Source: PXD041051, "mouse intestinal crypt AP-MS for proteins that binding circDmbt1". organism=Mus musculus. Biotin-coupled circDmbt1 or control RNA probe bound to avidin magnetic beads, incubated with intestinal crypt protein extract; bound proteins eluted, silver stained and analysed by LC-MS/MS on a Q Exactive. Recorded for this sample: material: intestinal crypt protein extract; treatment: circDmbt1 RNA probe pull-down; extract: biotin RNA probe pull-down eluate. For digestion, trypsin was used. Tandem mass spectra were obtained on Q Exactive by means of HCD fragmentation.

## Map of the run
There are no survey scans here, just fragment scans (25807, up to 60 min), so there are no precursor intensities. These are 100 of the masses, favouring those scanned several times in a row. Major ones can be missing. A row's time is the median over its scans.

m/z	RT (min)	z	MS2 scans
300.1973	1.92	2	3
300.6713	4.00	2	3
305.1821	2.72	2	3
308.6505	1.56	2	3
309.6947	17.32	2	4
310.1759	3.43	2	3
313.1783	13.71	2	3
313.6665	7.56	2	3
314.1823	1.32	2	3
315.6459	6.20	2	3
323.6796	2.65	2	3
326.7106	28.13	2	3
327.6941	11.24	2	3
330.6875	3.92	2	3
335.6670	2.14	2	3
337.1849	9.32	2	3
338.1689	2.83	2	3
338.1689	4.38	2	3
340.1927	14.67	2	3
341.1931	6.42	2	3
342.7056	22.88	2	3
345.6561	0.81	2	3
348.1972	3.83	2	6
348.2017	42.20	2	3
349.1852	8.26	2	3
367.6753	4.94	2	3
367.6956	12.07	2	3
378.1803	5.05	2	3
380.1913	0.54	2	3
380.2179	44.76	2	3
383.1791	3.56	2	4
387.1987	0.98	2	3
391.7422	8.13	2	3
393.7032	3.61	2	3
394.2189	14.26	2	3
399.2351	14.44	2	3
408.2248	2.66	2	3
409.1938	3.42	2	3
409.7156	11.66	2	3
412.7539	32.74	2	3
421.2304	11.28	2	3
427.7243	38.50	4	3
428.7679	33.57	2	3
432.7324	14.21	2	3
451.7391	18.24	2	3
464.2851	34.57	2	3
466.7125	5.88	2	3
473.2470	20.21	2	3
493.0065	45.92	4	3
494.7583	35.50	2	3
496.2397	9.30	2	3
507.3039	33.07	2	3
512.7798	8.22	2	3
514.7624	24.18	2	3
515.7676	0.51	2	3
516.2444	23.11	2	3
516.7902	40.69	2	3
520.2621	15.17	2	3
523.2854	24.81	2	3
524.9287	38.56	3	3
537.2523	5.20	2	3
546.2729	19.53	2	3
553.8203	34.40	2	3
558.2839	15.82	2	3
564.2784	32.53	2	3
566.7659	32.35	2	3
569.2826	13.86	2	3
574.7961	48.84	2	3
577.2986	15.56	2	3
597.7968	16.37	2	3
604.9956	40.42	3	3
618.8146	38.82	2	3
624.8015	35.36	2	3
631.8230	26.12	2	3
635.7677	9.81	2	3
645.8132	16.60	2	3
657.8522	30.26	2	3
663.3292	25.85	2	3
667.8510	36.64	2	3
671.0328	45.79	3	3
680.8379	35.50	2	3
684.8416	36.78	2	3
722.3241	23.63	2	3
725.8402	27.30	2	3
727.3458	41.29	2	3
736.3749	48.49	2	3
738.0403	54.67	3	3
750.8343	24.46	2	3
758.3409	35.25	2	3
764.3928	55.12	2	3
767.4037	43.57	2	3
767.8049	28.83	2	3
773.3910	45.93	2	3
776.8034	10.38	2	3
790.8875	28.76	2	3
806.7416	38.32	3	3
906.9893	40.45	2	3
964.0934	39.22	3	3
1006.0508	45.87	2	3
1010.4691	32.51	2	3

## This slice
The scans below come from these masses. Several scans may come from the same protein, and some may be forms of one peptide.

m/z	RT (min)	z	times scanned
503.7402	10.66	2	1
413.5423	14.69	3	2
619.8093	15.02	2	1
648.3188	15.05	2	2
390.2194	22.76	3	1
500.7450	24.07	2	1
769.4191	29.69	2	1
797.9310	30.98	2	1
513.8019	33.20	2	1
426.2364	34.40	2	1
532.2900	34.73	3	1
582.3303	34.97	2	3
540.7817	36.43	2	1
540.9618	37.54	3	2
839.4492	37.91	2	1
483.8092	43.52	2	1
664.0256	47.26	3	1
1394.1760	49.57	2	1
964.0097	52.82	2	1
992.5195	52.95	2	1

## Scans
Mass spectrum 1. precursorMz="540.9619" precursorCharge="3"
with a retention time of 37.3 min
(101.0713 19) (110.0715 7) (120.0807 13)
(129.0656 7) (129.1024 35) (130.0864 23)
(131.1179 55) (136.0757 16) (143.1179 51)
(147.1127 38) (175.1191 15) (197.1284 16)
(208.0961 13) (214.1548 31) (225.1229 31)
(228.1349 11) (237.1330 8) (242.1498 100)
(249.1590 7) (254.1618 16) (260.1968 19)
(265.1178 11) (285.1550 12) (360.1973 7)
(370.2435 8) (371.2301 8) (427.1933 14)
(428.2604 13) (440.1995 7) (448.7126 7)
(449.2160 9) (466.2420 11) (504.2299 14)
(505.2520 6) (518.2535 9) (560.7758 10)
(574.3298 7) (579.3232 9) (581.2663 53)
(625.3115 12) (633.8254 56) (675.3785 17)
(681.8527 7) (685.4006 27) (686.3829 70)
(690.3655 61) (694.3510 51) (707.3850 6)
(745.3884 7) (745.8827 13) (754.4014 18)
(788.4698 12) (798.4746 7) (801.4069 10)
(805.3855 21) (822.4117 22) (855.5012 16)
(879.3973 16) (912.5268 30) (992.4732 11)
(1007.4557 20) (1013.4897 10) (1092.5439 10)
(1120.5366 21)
Leading candidate: IQIPRPDDPSNQIK
Confidence: high, 99%
Source protein: Vigilin (Hdlbp, Q8VDJ3)
Matched peaks:
242.15 b2
686.38 y6
690.37 y12^2
633.83 y11^2
581.27 PRPDD internal
147.11 y1
129.10 y1-H2O
214.15 a2
225.12 b2-NH3
130.09 y1-NH3
101.07 immonium Q
260.20 y2
754.40 y13^2
427.19 PSNQ internal
745.88 y13-NH3^2
625.31 y11-NH3^2
466.24 PRPD internal
801.41 y7
1013.49 y9
370.24 y3-H2O
371.23 y3-NH3
681.85 y12-NH3^2
745.39 y13-H2O^2

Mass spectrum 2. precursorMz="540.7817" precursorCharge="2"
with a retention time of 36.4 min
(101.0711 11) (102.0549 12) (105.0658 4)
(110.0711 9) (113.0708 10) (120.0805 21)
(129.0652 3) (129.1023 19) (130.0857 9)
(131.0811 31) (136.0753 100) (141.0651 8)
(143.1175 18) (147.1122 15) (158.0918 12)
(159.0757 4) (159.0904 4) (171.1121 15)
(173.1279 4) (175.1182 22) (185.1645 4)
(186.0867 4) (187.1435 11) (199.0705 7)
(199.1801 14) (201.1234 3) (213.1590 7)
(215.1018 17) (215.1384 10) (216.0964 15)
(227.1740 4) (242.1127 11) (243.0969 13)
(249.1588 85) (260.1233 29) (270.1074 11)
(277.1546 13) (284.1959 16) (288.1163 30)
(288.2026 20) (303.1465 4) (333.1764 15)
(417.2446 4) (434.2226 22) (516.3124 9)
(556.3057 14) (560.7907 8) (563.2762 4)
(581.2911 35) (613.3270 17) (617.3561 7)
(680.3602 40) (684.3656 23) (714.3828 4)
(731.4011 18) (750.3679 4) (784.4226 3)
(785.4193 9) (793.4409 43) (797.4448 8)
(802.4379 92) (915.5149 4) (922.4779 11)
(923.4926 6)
Leading candidate: (cam)-TEIVFTGEK
Confidence: medium, 80%
Competing matches: other [very low, 20%]
Source protein: Vigilin (Hdlbp, Q8VDJ3), if the peptide is right
Matched peaks:
793.44 y7
680.36 y6
581.29 y5
131.08 a1
288.12 b2
260.12 a2
434.22 y4
120.08 immonium F
129.10 y1-H2O
147.11 y1
333.18 y3
102.05 immonium E
270.11 b2-H2O
922.48 y8
130.09 y1-NH3
159.08 b1
563.28 y5-H2O

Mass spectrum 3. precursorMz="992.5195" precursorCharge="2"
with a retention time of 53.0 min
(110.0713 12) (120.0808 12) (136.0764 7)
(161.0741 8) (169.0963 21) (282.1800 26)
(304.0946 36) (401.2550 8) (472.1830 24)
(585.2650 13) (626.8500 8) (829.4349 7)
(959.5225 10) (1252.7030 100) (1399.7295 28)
Leading candidate: (cam)-MDPALFPPVPLFSGVPSR
Confidence: low, 40%
Competing matches: other [low, 60%]
Source protein: Mannosyl-oligosaccharide glucosidase (Mogs, Q80UM7), if the peptide is right
Matched peaks:
1252.70 y12
304.09 b2
282.18 PAL internal
472.18 b4
169.10 PA internal
585.27 b5
120.08 immonium F
959.52 y9
161.07 a1
626.85 y12^2

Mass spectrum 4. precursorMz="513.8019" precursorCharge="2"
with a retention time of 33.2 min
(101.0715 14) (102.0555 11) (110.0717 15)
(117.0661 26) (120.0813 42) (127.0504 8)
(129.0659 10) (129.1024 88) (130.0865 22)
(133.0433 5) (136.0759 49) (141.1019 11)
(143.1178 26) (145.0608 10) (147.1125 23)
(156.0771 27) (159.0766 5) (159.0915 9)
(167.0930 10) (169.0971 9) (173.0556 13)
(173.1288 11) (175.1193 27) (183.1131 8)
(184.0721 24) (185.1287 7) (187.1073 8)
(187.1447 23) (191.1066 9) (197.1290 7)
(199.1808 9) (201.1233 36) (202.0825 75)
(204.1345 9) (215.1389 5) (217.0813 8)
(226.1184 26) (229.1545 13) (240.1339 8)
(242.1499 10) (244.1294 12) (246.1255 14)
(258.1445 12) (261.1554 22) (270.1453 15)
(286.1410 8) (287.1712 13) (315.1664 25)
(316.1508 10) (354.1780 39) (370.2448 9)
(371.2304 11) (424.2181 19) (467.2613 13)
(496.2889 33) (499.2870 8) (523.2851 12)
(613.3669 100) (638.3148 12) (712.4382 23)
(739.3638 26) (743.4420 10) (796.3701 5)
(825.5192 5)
Leading candidate: (cam)-SGLVPQQIK
Confidence: fairly high, 85%
Competing matches: other [very low, 15%]
Source protein: Vigilin (Hdlbp, Q8VDJ3)
Matched peaks:
613.37 y5
129.10 y1-H2O
202.08 b2
354.18 PQQ internal
117.07 a1
315.17 b3
184.07 b2-H2O
147.11 y1
712.44 y6
130.09 y1-NH3
101.07 immonium Q
287.17 a3
467.26 PQQI internal
371.23 y3-NH3
145.06 b1
370.24 y3-H2O
499.29 y4-NH3
825.52 y7

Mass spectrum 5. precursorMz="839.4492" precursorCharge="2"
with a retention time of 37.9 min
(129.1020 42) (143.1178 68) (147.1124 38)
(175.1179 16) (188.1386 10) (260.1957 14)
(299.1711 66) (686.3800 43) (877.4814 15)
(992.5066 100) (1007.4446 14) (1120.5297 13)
Leading candidate: (cam)-IQIPRPDDPSNQIK
Confidence: low, 40%
Competing matches: other [low, 60%]
Source protein: Vigilin (Hdlbp, Q8VDJ3), if the peptide is right
Matched peaks:
992.51 b8
143.12 a1
299.17 b2
686.38 y6
129.10 y1-H2O
147.11 y1
877.48 b7
260.20 y2

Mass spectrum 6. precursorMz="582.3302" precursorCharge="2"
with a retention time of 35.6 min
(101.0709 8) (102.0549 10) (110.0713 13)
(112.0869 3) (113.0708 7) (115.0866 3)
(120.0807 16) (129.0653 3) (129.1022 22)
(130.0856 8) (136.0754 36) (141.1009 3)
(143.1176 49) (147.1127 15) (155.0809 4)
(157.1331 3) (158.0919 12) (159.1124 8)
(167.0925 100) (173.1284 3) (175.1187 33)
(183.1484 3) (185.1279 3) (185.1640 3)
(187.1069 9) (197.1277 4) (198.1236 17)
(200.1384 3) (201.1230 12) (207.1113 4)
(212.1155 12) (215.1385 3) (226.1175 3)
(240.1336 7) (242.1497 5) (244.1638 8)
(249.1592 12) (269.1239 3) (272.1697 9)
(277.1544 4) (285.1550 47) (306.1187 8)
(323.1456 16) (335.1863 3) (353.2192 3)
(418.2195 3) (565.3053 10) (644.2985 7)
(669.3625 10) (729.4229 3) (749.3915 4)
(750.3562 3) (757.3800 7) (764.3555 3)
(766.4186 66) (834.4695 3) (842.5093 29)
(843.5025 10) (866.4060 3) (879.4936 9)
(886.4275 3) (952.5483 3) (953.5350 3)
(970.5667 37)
Leading candidate: (cam)-INIPPPSVNR
Confidence: very low, 35%
Competing matches: other [medium, 65%]
Source protein: Vigilin (Hdlbp, Q8VDJ3), if the peptide is right
Matched peaks:
766.42 y7
143.12 a1
285.16 b2
175.12 y1
158.09 y1-NH3
669.36 y6
879.49 y8
749.39 y7-NH3
335.19 y6^2
112.09 immonium R-NH3

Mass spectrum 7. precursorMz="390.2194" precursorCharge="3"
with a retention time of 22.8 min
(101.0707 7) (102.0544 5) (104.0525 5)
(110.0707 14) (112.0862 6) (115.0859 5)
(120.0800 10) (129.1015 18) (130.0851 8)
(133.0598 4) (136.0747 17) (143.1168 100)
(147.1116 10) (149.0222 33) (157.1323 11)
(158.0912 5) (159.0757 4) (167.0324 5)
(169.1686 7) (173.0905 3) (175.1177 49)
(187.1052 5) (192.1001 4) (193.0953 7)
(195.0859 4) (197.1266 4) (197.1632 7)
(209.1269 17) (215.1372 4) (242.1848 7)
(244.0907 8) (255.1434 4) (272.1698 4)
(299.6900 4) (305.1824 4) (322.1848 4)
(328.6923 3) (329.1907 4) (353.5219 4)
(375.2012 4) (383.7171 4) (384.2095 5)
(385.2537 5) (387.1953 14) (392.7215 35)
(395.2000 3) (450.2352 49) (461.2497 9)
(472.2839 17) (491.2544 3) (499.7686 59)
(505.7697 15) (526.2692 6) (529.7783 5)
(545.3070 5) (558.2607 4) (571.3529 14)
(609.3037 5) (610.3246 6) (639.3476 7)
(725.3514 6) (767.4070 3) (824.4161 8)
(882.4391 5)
Leading candidate: (cam)-IVDQIRPDR
Confidence: fairly high, 90%
Source protein: Probable ATP-dependent RNA helicase DDX5 (Ddx5, Q61656) (or a close relative)
Matched peaks:
143.12 a1
499.77 y8^2
450.24 y7^2
175.12 y1
392.72 y6^2
387.20 y3
244.09 DQ internal
242.18 a2
639.35 y5-NH3
101.07 immonium Q
112.09 immonium R-NH3
526.27 y4-NH3
384.21 parent-H2O^3
158.09 y1-NH3
882.44 y7-NH3
383.72 y6-H2O^2
328.69 y5^2
491.25 y8-NH3^2
767.41 y6-NH3

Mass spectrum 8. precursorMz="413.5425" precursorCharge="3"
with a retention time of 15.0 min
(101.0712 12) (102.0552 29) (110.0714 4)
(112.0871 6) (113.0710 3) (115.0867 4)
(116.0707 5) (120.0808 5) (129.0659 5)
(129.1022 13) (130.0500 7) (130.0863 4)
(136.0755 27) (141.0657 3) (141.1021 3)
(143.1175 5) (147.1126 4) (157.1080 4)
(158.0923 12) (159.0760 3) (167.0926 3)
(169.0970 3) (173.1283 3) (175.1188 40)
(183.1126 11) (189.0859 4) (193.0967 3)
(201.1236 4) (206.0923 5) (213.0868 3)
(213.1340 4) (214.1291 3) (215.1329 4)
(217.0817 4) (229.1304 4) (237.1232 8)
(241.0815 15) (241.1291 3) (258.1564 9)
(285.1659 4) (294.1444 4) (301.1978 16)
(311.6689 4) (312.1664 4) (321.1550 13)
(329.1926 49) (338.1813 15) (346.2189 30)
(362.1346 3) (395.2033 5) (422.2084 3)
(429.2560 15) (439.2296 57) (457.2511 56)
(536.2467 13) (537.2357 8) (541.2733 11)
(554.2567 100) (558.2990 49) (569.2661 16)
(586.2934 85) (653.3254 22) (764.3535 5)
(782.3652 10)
Leading candidate: RTAQEVDTYR
Confidence: high, 99%
Source protein: Probable ATP-dependent RNA helicase DDX5 (Ddx5, Q61656)
Matched peaks:
554.26 y4
586.29 b5
439.23 y3
457.25 b4
558.30 a5
329.19 b3
175.12 y1
102.06 immonium E
136.08 immonium Y
653.33 y5
301.20 a3
569.27 b5-NH3
338.18 y2
429.26 a4
536.25 y4-H2O
321.16 y2-NH3
101.07 immonium Q
158.09 y1-NH3
782.37 y6
258.16 b2
112.09 immonium R-NH3
764.35 y6-H2O
229.13 b4^2
217.08 DT internal
189.09 DT-CO internal
312.17 b3-NH3
157.11 y1-H2O
241.13 b2-NH3

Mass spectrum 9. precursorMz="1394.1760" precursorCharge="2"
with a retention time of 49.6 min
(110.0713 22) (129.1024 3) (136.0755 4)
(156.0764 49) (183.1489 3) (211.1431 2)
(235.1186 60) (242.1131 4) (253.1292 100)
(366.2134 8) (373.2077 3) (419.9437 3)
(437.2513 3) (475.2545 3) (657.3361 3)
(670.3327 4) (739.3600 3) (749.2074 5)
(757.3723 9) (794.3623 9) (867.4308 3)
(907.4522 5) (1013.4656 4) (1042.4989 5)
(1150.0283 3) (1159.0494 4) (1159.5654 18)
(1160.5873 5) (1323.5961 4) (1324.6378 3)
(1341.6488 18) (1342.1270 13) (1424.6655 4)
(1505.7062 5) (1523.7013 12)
Leading candidate: no reliable match

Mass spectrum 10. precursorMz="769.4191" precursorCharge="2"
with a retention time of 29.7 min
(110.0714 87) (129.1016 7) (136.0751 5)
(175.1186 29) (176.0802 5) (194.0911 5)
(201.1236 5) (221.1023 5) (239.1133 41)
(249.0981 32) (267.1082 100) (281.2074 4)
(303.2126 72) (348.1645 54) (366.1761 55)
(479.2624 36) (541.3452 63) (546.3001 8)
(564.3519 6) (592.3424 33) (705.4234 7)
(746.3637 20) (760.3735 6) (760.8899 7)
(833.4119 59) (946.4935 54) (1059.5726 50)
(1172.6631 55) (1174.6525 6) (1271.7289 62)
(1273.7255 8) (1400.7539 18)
Leading candidate: HEVLLISAEQDKR
Confidence: high, 99%
Source protein: Vigilin (Hdlbp, Q8VDJ3)
Matched peaks:
267.11 b2
110.07 immonium H
303.21 y2
1271.73 y11
833.41 y7
1172.66 y10
366.18 b3
946.49 y8
348.16 b3-H2O
1059.57 y9
239.11 a2
479.26 b4
592.34 b5
249.10 b2-H2O
175.12 y1
1400.75 y12
546.30 y4
705.42 b6
564.35 a5
201.12 IS internal

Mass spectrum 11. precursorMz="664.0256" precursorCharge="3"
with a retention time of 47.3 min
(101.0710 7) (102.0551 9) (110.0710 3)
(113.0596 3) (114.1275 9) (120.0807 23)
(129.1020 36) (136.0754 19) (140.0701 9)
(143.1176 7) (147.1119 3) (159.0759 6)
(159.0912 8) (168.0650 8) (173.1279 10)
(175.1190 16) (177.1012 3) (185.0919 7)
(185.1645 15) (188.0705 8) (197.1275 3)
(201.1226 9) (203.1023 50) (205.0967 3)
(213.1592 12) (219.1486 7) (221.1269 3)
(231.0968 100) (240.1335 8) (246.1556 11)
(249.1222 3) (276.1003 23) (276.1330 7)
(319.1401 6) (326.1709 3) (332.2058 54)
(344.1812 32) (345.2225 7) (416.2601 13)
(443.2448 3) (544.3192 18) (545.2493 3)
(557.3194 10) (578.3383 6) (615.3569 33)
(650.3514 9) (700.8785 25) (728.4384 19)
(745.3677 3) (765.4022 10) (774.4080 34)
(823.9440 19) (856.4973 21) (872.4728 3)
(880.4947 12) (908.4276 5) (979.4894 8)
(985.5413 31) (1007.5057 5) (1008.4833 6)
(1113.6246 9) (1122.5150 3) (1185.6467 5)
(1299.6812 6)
Leading candidate: TEIVFTGEKEQLAQAVAR
Confidence: high, 99%
Source protein: Vigilin (Hdlbp, Q8VDJ3)
Matched peaks:
231.10 b2
203.10 a2
774.41 y14^2
615.36 y6
344.18 b3
985.54 y9
700.88 y13^2
120.08 immonium F
856.50 y8
728.44 y7
823.94 y15^2
544.32 y5
175.12 y1
185.16 IV-CO internal
416.26 y4
880.49 y16^2
213.16 IV internal
246.16 y2
557.32 y10^2
765.40 y14-H2O^2
102.06 immonium E
1113.62 y10
650.35 y12^2
345.22 y3
101.07 immonium Q
159.08 TG internal
1299.68 y12
249.12 FT internal
326.17 b3-H2O
443.24 b4
221.13 FT-CO internal

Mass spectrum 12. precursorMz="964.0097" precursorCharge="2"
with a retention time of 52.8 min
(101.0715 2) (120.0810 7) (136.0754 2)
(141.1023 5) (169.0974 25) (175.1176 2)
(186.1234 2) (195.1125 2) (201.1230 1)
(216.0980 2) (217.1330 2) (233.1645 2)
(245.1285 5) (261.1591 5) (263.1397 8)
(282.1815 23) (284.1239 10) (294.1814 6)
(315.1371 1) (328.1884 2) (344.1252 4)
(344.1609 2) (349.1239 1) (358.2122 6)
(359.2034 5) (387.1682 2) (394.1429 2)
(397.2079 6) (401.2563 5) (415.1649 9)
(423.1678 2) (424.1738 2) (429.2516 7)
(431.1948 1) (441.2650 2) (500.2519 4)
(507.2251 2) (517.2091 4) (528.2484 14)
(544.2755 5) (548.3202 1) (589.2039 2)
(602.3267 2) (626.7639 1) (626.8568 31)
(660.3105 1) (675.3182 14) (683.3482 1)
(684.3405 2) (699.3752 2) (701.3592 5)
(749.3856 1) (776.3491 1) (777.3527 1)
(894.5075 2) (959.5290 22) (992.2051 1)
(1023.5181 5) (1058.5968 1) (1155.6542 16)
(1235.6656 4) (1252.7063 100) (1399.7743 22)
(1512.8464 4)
Leading candidate: MDPALFPPVPLFSGVPSR
Confidence: high, 99%
Source protein: Mannosyl-oligosaccharide glucosidase (Mogs, Q80UM7)
Matched peaks:
1252.71 y12
626.86 y12^2
169.10 PA internal
282.18 PAL internal
1399.77 y13
959.53 y9
1155.65 y11
675.32 b6
528.25 b5
284.12 DPA internal
415.16 b4
120.08 immonium F
429.25 PALF internal
294.18 PPV internal
397.21 DPAL internal
358.21 LFP internal
141.10 PA-CO internal
245.13 y2-NH3
359.20 y3
261.16 LF internal
1235.67 y12-NH3
1512.85 y14
500.25 a5
344.13 b3
602.33 y6
233.16 LF-CO internal
195.11 PP internal
175.12 y1
387.17 a4
1058.60 y10
749.39 y7

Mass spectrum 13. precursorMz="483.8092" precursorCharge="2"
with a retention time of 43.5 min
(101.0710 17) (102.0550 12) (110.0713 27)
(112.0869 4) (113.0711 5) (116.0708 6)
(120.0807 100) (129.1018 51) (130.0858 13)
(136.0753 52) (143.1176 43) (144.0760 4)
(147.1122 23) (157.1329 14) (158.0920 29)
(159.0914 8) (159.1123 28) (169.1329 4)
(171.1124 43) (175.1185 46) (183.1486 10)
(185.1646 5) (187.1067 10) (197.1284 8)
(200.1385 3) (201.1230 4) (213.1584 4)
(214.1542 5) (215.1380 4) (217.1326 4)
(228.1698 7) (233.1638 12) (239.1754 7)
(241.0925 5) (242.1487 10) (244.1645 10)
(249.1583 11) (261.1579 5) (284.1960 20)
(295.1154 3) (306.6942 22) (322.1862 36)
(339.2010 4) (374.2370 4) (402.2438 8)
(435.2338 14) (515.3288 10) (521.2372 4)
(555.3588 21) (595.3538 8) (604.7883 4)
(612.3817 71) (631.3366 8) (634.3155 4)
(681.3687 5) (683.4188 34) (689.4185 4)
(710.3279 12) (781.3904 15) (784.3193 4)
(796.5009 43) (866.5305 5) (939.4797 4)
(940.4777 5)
Leading candidate: IGLQPAVLR
Confidence: fairly high, 90%
Source protein: Bridge-like lipid transfer protein family member 1 (Bltp1, A2AAE1)
Matched peaks:
175.12 y1
171.11 b2
143.12 a2
796.50 y7
683.42 y6
158.09 y1-NH3
555.36 y5
284.20 b3
101.07 immonium Q
112.09 immonium R-NH3
339.20 LQP internal

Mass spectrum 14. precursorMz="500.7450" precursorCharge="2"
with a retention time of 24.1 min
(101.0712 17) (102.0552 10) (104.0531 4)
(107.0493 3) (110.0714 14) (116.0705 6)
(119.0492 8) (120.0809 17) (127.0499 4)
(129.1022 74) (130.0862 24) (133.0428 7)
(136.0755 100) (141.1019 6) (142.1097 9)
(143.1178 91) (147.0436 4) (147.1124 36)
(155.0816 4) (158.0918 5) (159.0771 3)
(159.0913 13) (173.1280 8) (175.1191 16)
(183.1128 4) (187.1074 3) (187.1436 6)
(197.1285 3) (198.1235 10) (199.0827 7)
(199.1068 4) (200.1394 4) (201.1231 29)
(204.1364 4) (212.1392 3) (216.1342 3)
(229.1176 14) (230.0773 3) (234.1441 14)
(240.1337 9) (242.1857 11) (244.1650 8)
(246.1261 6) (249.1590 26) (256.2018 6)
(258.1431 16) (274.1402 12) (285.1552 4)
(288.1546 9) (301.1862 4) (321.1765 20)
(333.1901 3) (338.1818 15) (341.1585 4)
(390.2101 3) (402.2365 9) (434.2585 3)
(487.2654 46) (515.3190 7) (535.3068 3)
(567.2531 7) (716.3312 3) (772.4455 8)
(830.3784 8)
Leading candidate: (cam)-LNNDPGWK
Confidence: fairly high, 90%
Source protein: 5'-3' exoribonuclease 2 (Xrn2, Q9DBR1)
Matched peaks:
143.12 a1
129.10 y1-H2O
487.27 y4
147.11 y1
130.09 y1-NH3
159.09 immonium W
830.38 y7
285.16 b2
341.16 PGW internal
390.21 y3
333.19 y2
716.33 y6

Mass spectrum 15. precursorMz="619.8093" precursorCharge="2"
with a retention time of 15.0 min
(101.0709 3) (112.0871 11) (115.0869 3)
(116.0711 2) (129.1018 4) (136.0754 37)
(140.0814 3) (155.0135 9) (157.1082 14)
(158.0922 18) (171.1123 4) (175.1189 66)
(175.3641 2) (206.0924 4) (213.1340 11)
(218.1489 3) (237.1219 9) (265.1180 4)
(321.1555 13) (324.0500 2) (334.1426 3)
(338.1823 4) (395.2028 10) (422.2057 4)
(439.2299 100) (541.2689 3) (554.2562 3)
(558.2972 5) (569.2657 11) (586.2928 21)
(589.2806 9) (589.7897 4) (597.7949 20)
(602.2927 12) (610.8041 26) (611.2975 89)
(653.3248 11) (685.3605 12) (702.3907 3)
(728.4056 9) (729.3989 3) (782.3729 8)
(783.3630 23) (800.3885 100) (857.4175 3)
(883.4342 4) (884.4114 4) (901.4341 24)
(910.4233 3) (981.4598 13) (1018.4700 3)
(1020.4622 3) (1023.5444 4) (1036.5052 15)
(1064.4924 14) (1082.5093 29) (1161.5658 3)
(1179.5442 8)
Same neutral mass as scan 8, in a different charge state and at about the same time. Shared peaks include scan 8's b5, y1, y2, y3, y4, y5 and y6.
Leading candidate: RTAQEVDTYR
Confidence: high, 99%
Source protein: Probable ATP-dependent RNA helicase DDX5 (Ddx5, Q61656)
Matched peaks:
439.23 y3
800.39 b7
611.30 parent-NH3^2
175.12 y1
136.08 immonium Y
1082.51 y9
610.80 parent-H2O^2
901.43 b8
783.36 b7-NH3
586.29 b5
158.09 y1-NH3
1036.51 a9
1064.49 b9
157.11 y1-H2O
321.16 y2-NH3
981.46 y8
685.36 b6
112.09 immonium R-NH3
653.32 y5
569.27 b5-NH3
237.12 TY-CO internal
782.37 y6
558.30 a5
883.43 b8-H2O
338.18 y2
422.21 y3-NH3
884.41 b8-NH3
265.12 TY internal
101.07 immonium Q
910.42 y7
554.26 y4

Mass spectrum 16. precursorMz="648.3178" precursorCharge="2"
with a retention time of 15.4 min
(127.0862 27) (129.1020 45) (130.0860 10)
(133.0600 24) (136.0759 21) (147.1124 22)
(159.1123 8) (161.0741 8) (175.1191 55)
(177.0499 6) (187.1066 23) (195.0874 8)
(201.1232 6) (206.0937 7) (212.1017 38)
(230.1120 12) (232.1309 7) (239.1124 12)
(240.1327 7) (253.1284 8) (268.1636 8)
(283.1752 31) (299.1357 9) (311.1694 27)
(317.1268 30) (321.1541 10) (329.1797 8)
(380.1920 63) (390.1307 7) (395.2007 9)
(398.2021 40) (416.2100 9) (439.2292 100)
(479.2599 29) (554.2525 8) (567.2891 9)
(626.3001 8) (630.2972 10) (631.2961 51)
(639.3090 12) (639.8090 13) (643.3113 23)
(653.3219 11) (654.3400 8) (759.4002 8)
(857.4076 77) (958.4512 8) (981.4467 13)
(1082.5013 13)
Against scan 8, this peptide measures about 57.02 Da heavier. The peaks in common include that scan's y1, y3, y4 and y5. Shifted by that mass: that scan's b5 to 643.31.
Leading candidate: (cam)-RTAQEVDTYR
Confidence: fairly high, 85%
Competing matches: other [very low, 15%]
Source protein: Probable ATP-dependent RNA helicase DDX5 (Ddx5, Q61656)
Matched peaks:
439.23 y3
857.41 b7
175.12 y1
643.31 b5
136.08 immonium Y
981.45 y8
1082.50 y9
639.81 parent-NH3^2
639.31 parent-H2O^2
653.32 y5
321.15 y2-NH3
554.25 y4
958.45 b8

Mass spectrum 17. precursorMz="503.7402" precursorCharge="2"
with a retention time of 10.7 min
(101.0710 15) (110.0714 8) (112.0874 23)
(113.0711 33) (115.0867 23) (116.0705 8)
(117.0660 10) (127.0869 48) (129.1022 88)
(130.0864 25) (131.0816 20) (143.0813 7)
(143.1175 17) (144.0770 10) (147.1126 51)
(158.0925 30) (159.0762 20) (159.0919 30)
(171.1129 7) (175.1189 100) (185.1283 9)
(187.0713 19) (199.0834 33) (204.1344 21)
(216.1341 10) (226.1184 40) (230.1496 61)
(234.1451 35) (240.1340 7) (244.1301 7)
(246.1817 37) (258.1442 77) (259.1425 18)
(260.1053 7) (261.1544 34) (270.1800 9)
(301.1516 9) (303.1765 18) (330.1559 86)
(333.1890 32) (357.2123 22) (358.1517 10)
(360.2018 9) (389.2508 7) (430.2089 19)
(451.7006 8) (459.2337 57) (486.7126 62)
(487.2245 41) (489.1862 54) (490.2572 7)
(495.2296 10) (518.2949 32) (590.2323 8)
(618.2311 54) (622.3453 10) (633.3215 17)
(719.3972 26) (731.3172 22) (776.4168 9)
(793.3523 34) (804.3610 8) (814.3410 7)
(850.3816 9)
Leading candidate: (cam)-RC(cam)DELTR
Confidence: fairly high, 85%
Competing matches: other [very low, 15%]
Source protein: Probable ATP-dependent RNA helicase DDX5 (Ddx5, Q61656)
Matched peaks:
175.12 y1
618.23 b4
489.19 b3
793.35 y6
518.29 y4
158.09 y1-NH3
112.09 immonium R-NH3
731.32 b5
259.14 y2-NH3
633.32 y5
495.23 parent-NH3^2
590.23 a4
389.25 y3

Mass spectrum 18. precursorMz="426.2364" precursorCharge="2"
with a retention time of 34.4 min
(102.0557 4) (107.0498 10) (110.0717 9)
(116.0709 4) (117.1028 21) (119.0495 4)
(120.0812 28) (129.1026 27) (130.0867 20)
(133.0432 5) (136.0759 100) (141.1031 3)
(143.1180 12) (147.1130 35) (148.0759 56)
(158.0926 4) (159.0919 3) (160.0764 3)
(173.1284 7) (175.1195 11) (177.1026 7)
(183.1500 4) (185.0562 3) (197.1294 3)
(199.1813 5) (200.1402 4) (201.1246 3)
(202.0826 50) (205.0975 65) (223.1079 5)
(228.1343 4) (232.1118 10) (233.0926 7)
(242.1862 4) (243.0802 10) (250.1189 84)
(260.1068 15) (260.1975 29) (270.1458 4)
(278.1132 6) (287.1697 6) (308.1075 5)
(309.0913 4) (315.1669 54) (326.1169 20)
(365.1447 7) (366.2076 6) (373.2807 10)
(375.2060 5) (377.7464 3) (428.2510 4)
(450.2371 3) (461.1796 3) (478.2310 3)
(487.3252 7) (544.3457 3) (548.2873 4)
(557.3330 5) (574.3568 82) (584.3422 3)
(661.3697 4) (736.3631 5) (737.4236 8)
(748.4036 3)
Leading candidate: (cam)-GYSNLLK
Confidence: fairly high, 85%
Competing matches: other [very low, 15%]
Source protein: Probable ATP-dependent RNA helicase DDX5 (Ddx5, Q61656)
Matched peaks:
136.08 immonium Y
250.12 a2
574.36 y5
315.17 SNL internal
202.08 SN internal
147.11 y1
260.20 y2
129.10 y1-H2O
130.09 y1-NH3
260.11 b2-H2O
373.28 y3
737.42 y6
365.14 b3
487.33 y4
278.11 b2
557.33 y5-NH3
428.25 SNLL internal
242.19 y2-H2O
200.14 NL-CO internal
228.13 NL internal
461.18 b4-H2O
478.23 YSNL internal

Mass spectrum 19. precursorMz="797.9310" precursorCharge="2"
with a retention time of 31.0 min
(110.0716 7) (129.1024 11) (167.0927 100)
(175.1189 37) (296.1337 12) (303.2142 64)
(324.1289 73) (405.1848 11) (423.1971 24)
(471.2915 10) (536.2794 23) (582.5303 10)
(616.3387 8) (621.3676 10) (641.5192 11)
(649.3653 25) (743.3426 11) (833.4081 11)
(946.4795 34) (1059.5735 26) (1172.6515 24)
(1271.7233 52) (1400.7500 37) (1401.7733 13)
Relative to scan 10, this peptide measures about 57.02 Da heavier. Recurring here: scan 10's y1, y2, y7, y8, y9, y10, y11 and y12. Shifted by that mass: scan 10's b2 to 324.13, b3 to 423.20, b4 to 536.28, b5 to 649.37.
Leading candidate: H(cam)EVLLISAEQDKR
Confidence: medium, 70%
Competing matches: (cam)-HEVLLISAEQDKR [very low, 15%]; other [very low, 15%]
Source protein: Vigilin (Hdlbp, Q8VDJ3)
Matched peaks, assuming the first:
167.09 a1
324.13 b2
303.21 y2
1271.72 y11
1400.75 y12
175.12 y1
946.48 y8
1059.57 y9
649.37 b5
423.20 b3
1172.65 y10
536.28 b4
296.13 a2
833.41 y7
405.18 b3-H2O
621.37 a5
110.07 immonium H

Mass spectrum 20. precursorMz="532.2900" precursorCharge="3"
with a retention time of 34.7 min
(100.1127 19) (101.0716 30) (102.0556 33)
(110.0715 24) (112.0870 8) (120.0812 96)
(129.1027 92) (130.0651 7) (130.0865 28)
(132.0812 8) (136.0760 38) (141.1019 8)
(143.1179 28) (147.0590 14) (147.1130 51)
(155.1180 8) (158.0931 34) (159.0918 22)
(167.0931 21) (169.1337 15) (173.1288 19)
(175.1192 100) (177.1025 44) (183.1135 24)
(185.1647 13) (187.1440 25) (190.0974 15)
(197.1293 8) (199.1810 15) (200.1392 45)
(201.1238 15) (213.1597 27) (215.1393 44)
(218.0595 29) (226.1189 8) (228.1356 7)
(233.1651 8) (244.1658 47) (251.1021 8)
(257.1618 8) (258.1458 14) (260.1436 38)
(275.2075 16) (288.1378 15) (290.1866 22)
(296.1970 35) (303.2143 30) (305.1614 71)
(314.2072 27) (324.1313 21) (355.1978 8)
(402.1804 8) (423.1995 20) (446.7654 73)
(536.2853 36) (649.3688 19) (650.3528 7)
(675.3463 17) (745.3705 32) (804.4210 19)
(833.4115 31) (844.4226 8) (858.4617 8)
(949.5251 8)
Leading candidate: H(cam)EVLLISAEQDKR
Confidence: very low, 35%
Competing matches: (cam)-HEVLLISAEQDKR [very low, 35%]; HE(cam)VLLISAEQDKR [very low, 5%]; other [very low, 25%]
Source protein: Vigilin (Hdlbp, Q8VDJ3), if the peptide is right
Matched peaks, assuming the first:
175.12 y1
536.29 b4
296.20 LIS-H2O internal
158.09 y1-NH3
102.06 immonium E
833.41 y7
303.21 y2
101.07 immonium Q
314.21 LIS internal
110.07 immonium H
167.09 a1
324.13 b2
423.20 b3
649.37 b5
675.35 y5
112.09 immonium R-NH3

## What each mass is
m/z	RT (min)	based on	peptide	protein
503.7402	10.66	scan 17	(cam)-RC(cam)DELTR	Ddx5
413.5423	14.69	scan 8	RTAQEVDTYR	Ddx5
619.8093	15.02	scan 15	RTAQEVDTYR	Ddx5
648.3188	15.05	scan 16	(cam)-RTAQEVDTYR	Ddx5
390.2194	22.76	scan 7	(cam)-IVDQIRPDR	Ddx5 (or a close relative)
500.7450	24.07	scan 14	(cam)-LNNDPGWK	Xrn2
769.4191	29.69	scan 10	HEVLLISAEQDKR	Hdlbp
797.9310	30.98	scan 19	H(cam)EVLLISAEQDKR (site uncertain)	Hdlbp
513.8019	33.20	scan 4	(cam)-SGLVPQQIK	Hdlbp
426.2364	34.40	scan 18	(cam)-GYSNLLK	Ddx5
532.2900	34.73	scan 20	H(cam)EVLLISAEQDKR (only a guess)	Hdlbp, if the peptide is right
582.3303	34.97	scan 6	(cam)-INIPPPSVNR (only a guess)	Hdlbp, if the peptide is right
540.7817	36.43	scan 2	(cam)-TEIVFTGEK (uncertain)	Hdlbp, if the peptide is right
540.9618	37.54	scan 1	IQIPRPDDPSNQIK	Hdlbp
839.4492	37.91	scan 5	(cam)-IQIPRPDDPSNQIK (only a guess)	Hdlbp, if the peptide is right
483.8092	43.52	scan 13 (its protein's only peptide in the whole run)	IGLQPAVLR	Bltp1 (rests on one peptide)
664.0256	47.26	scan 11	TEIVFTGEKEQLAQAVAR	Hdlbp
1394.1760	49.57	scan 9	not assigned	-
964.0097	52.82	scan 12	MDPALFPPVPLFSGVPSR	Mogs
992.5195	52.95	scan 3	(cam)-MDPALFPPVPLFSGVPSR (only a guess)	Mogs, if the peptide is right

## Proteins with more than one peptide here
- Scans 1, 4, 10, 11 and 19: 4 peptides of Vigilin (Hdlbp, Q8VDJ3). These scans cover residues 17-25, 184-197, 210-222 and 266-283 of its 1268 residues. Scans 2, 5, 6 and 20 may belong here too.
- Scans 7, 8, 15, 16, 17 and 18: 4 peptides of Probable ATP-dependent RNA helicase DDX5 (Ddx5, Q61656). These scans cover residues 68-77, 265-273, 353-359 and 517-523 of its 614 residues. 1 of the peptides could also come from a close relative.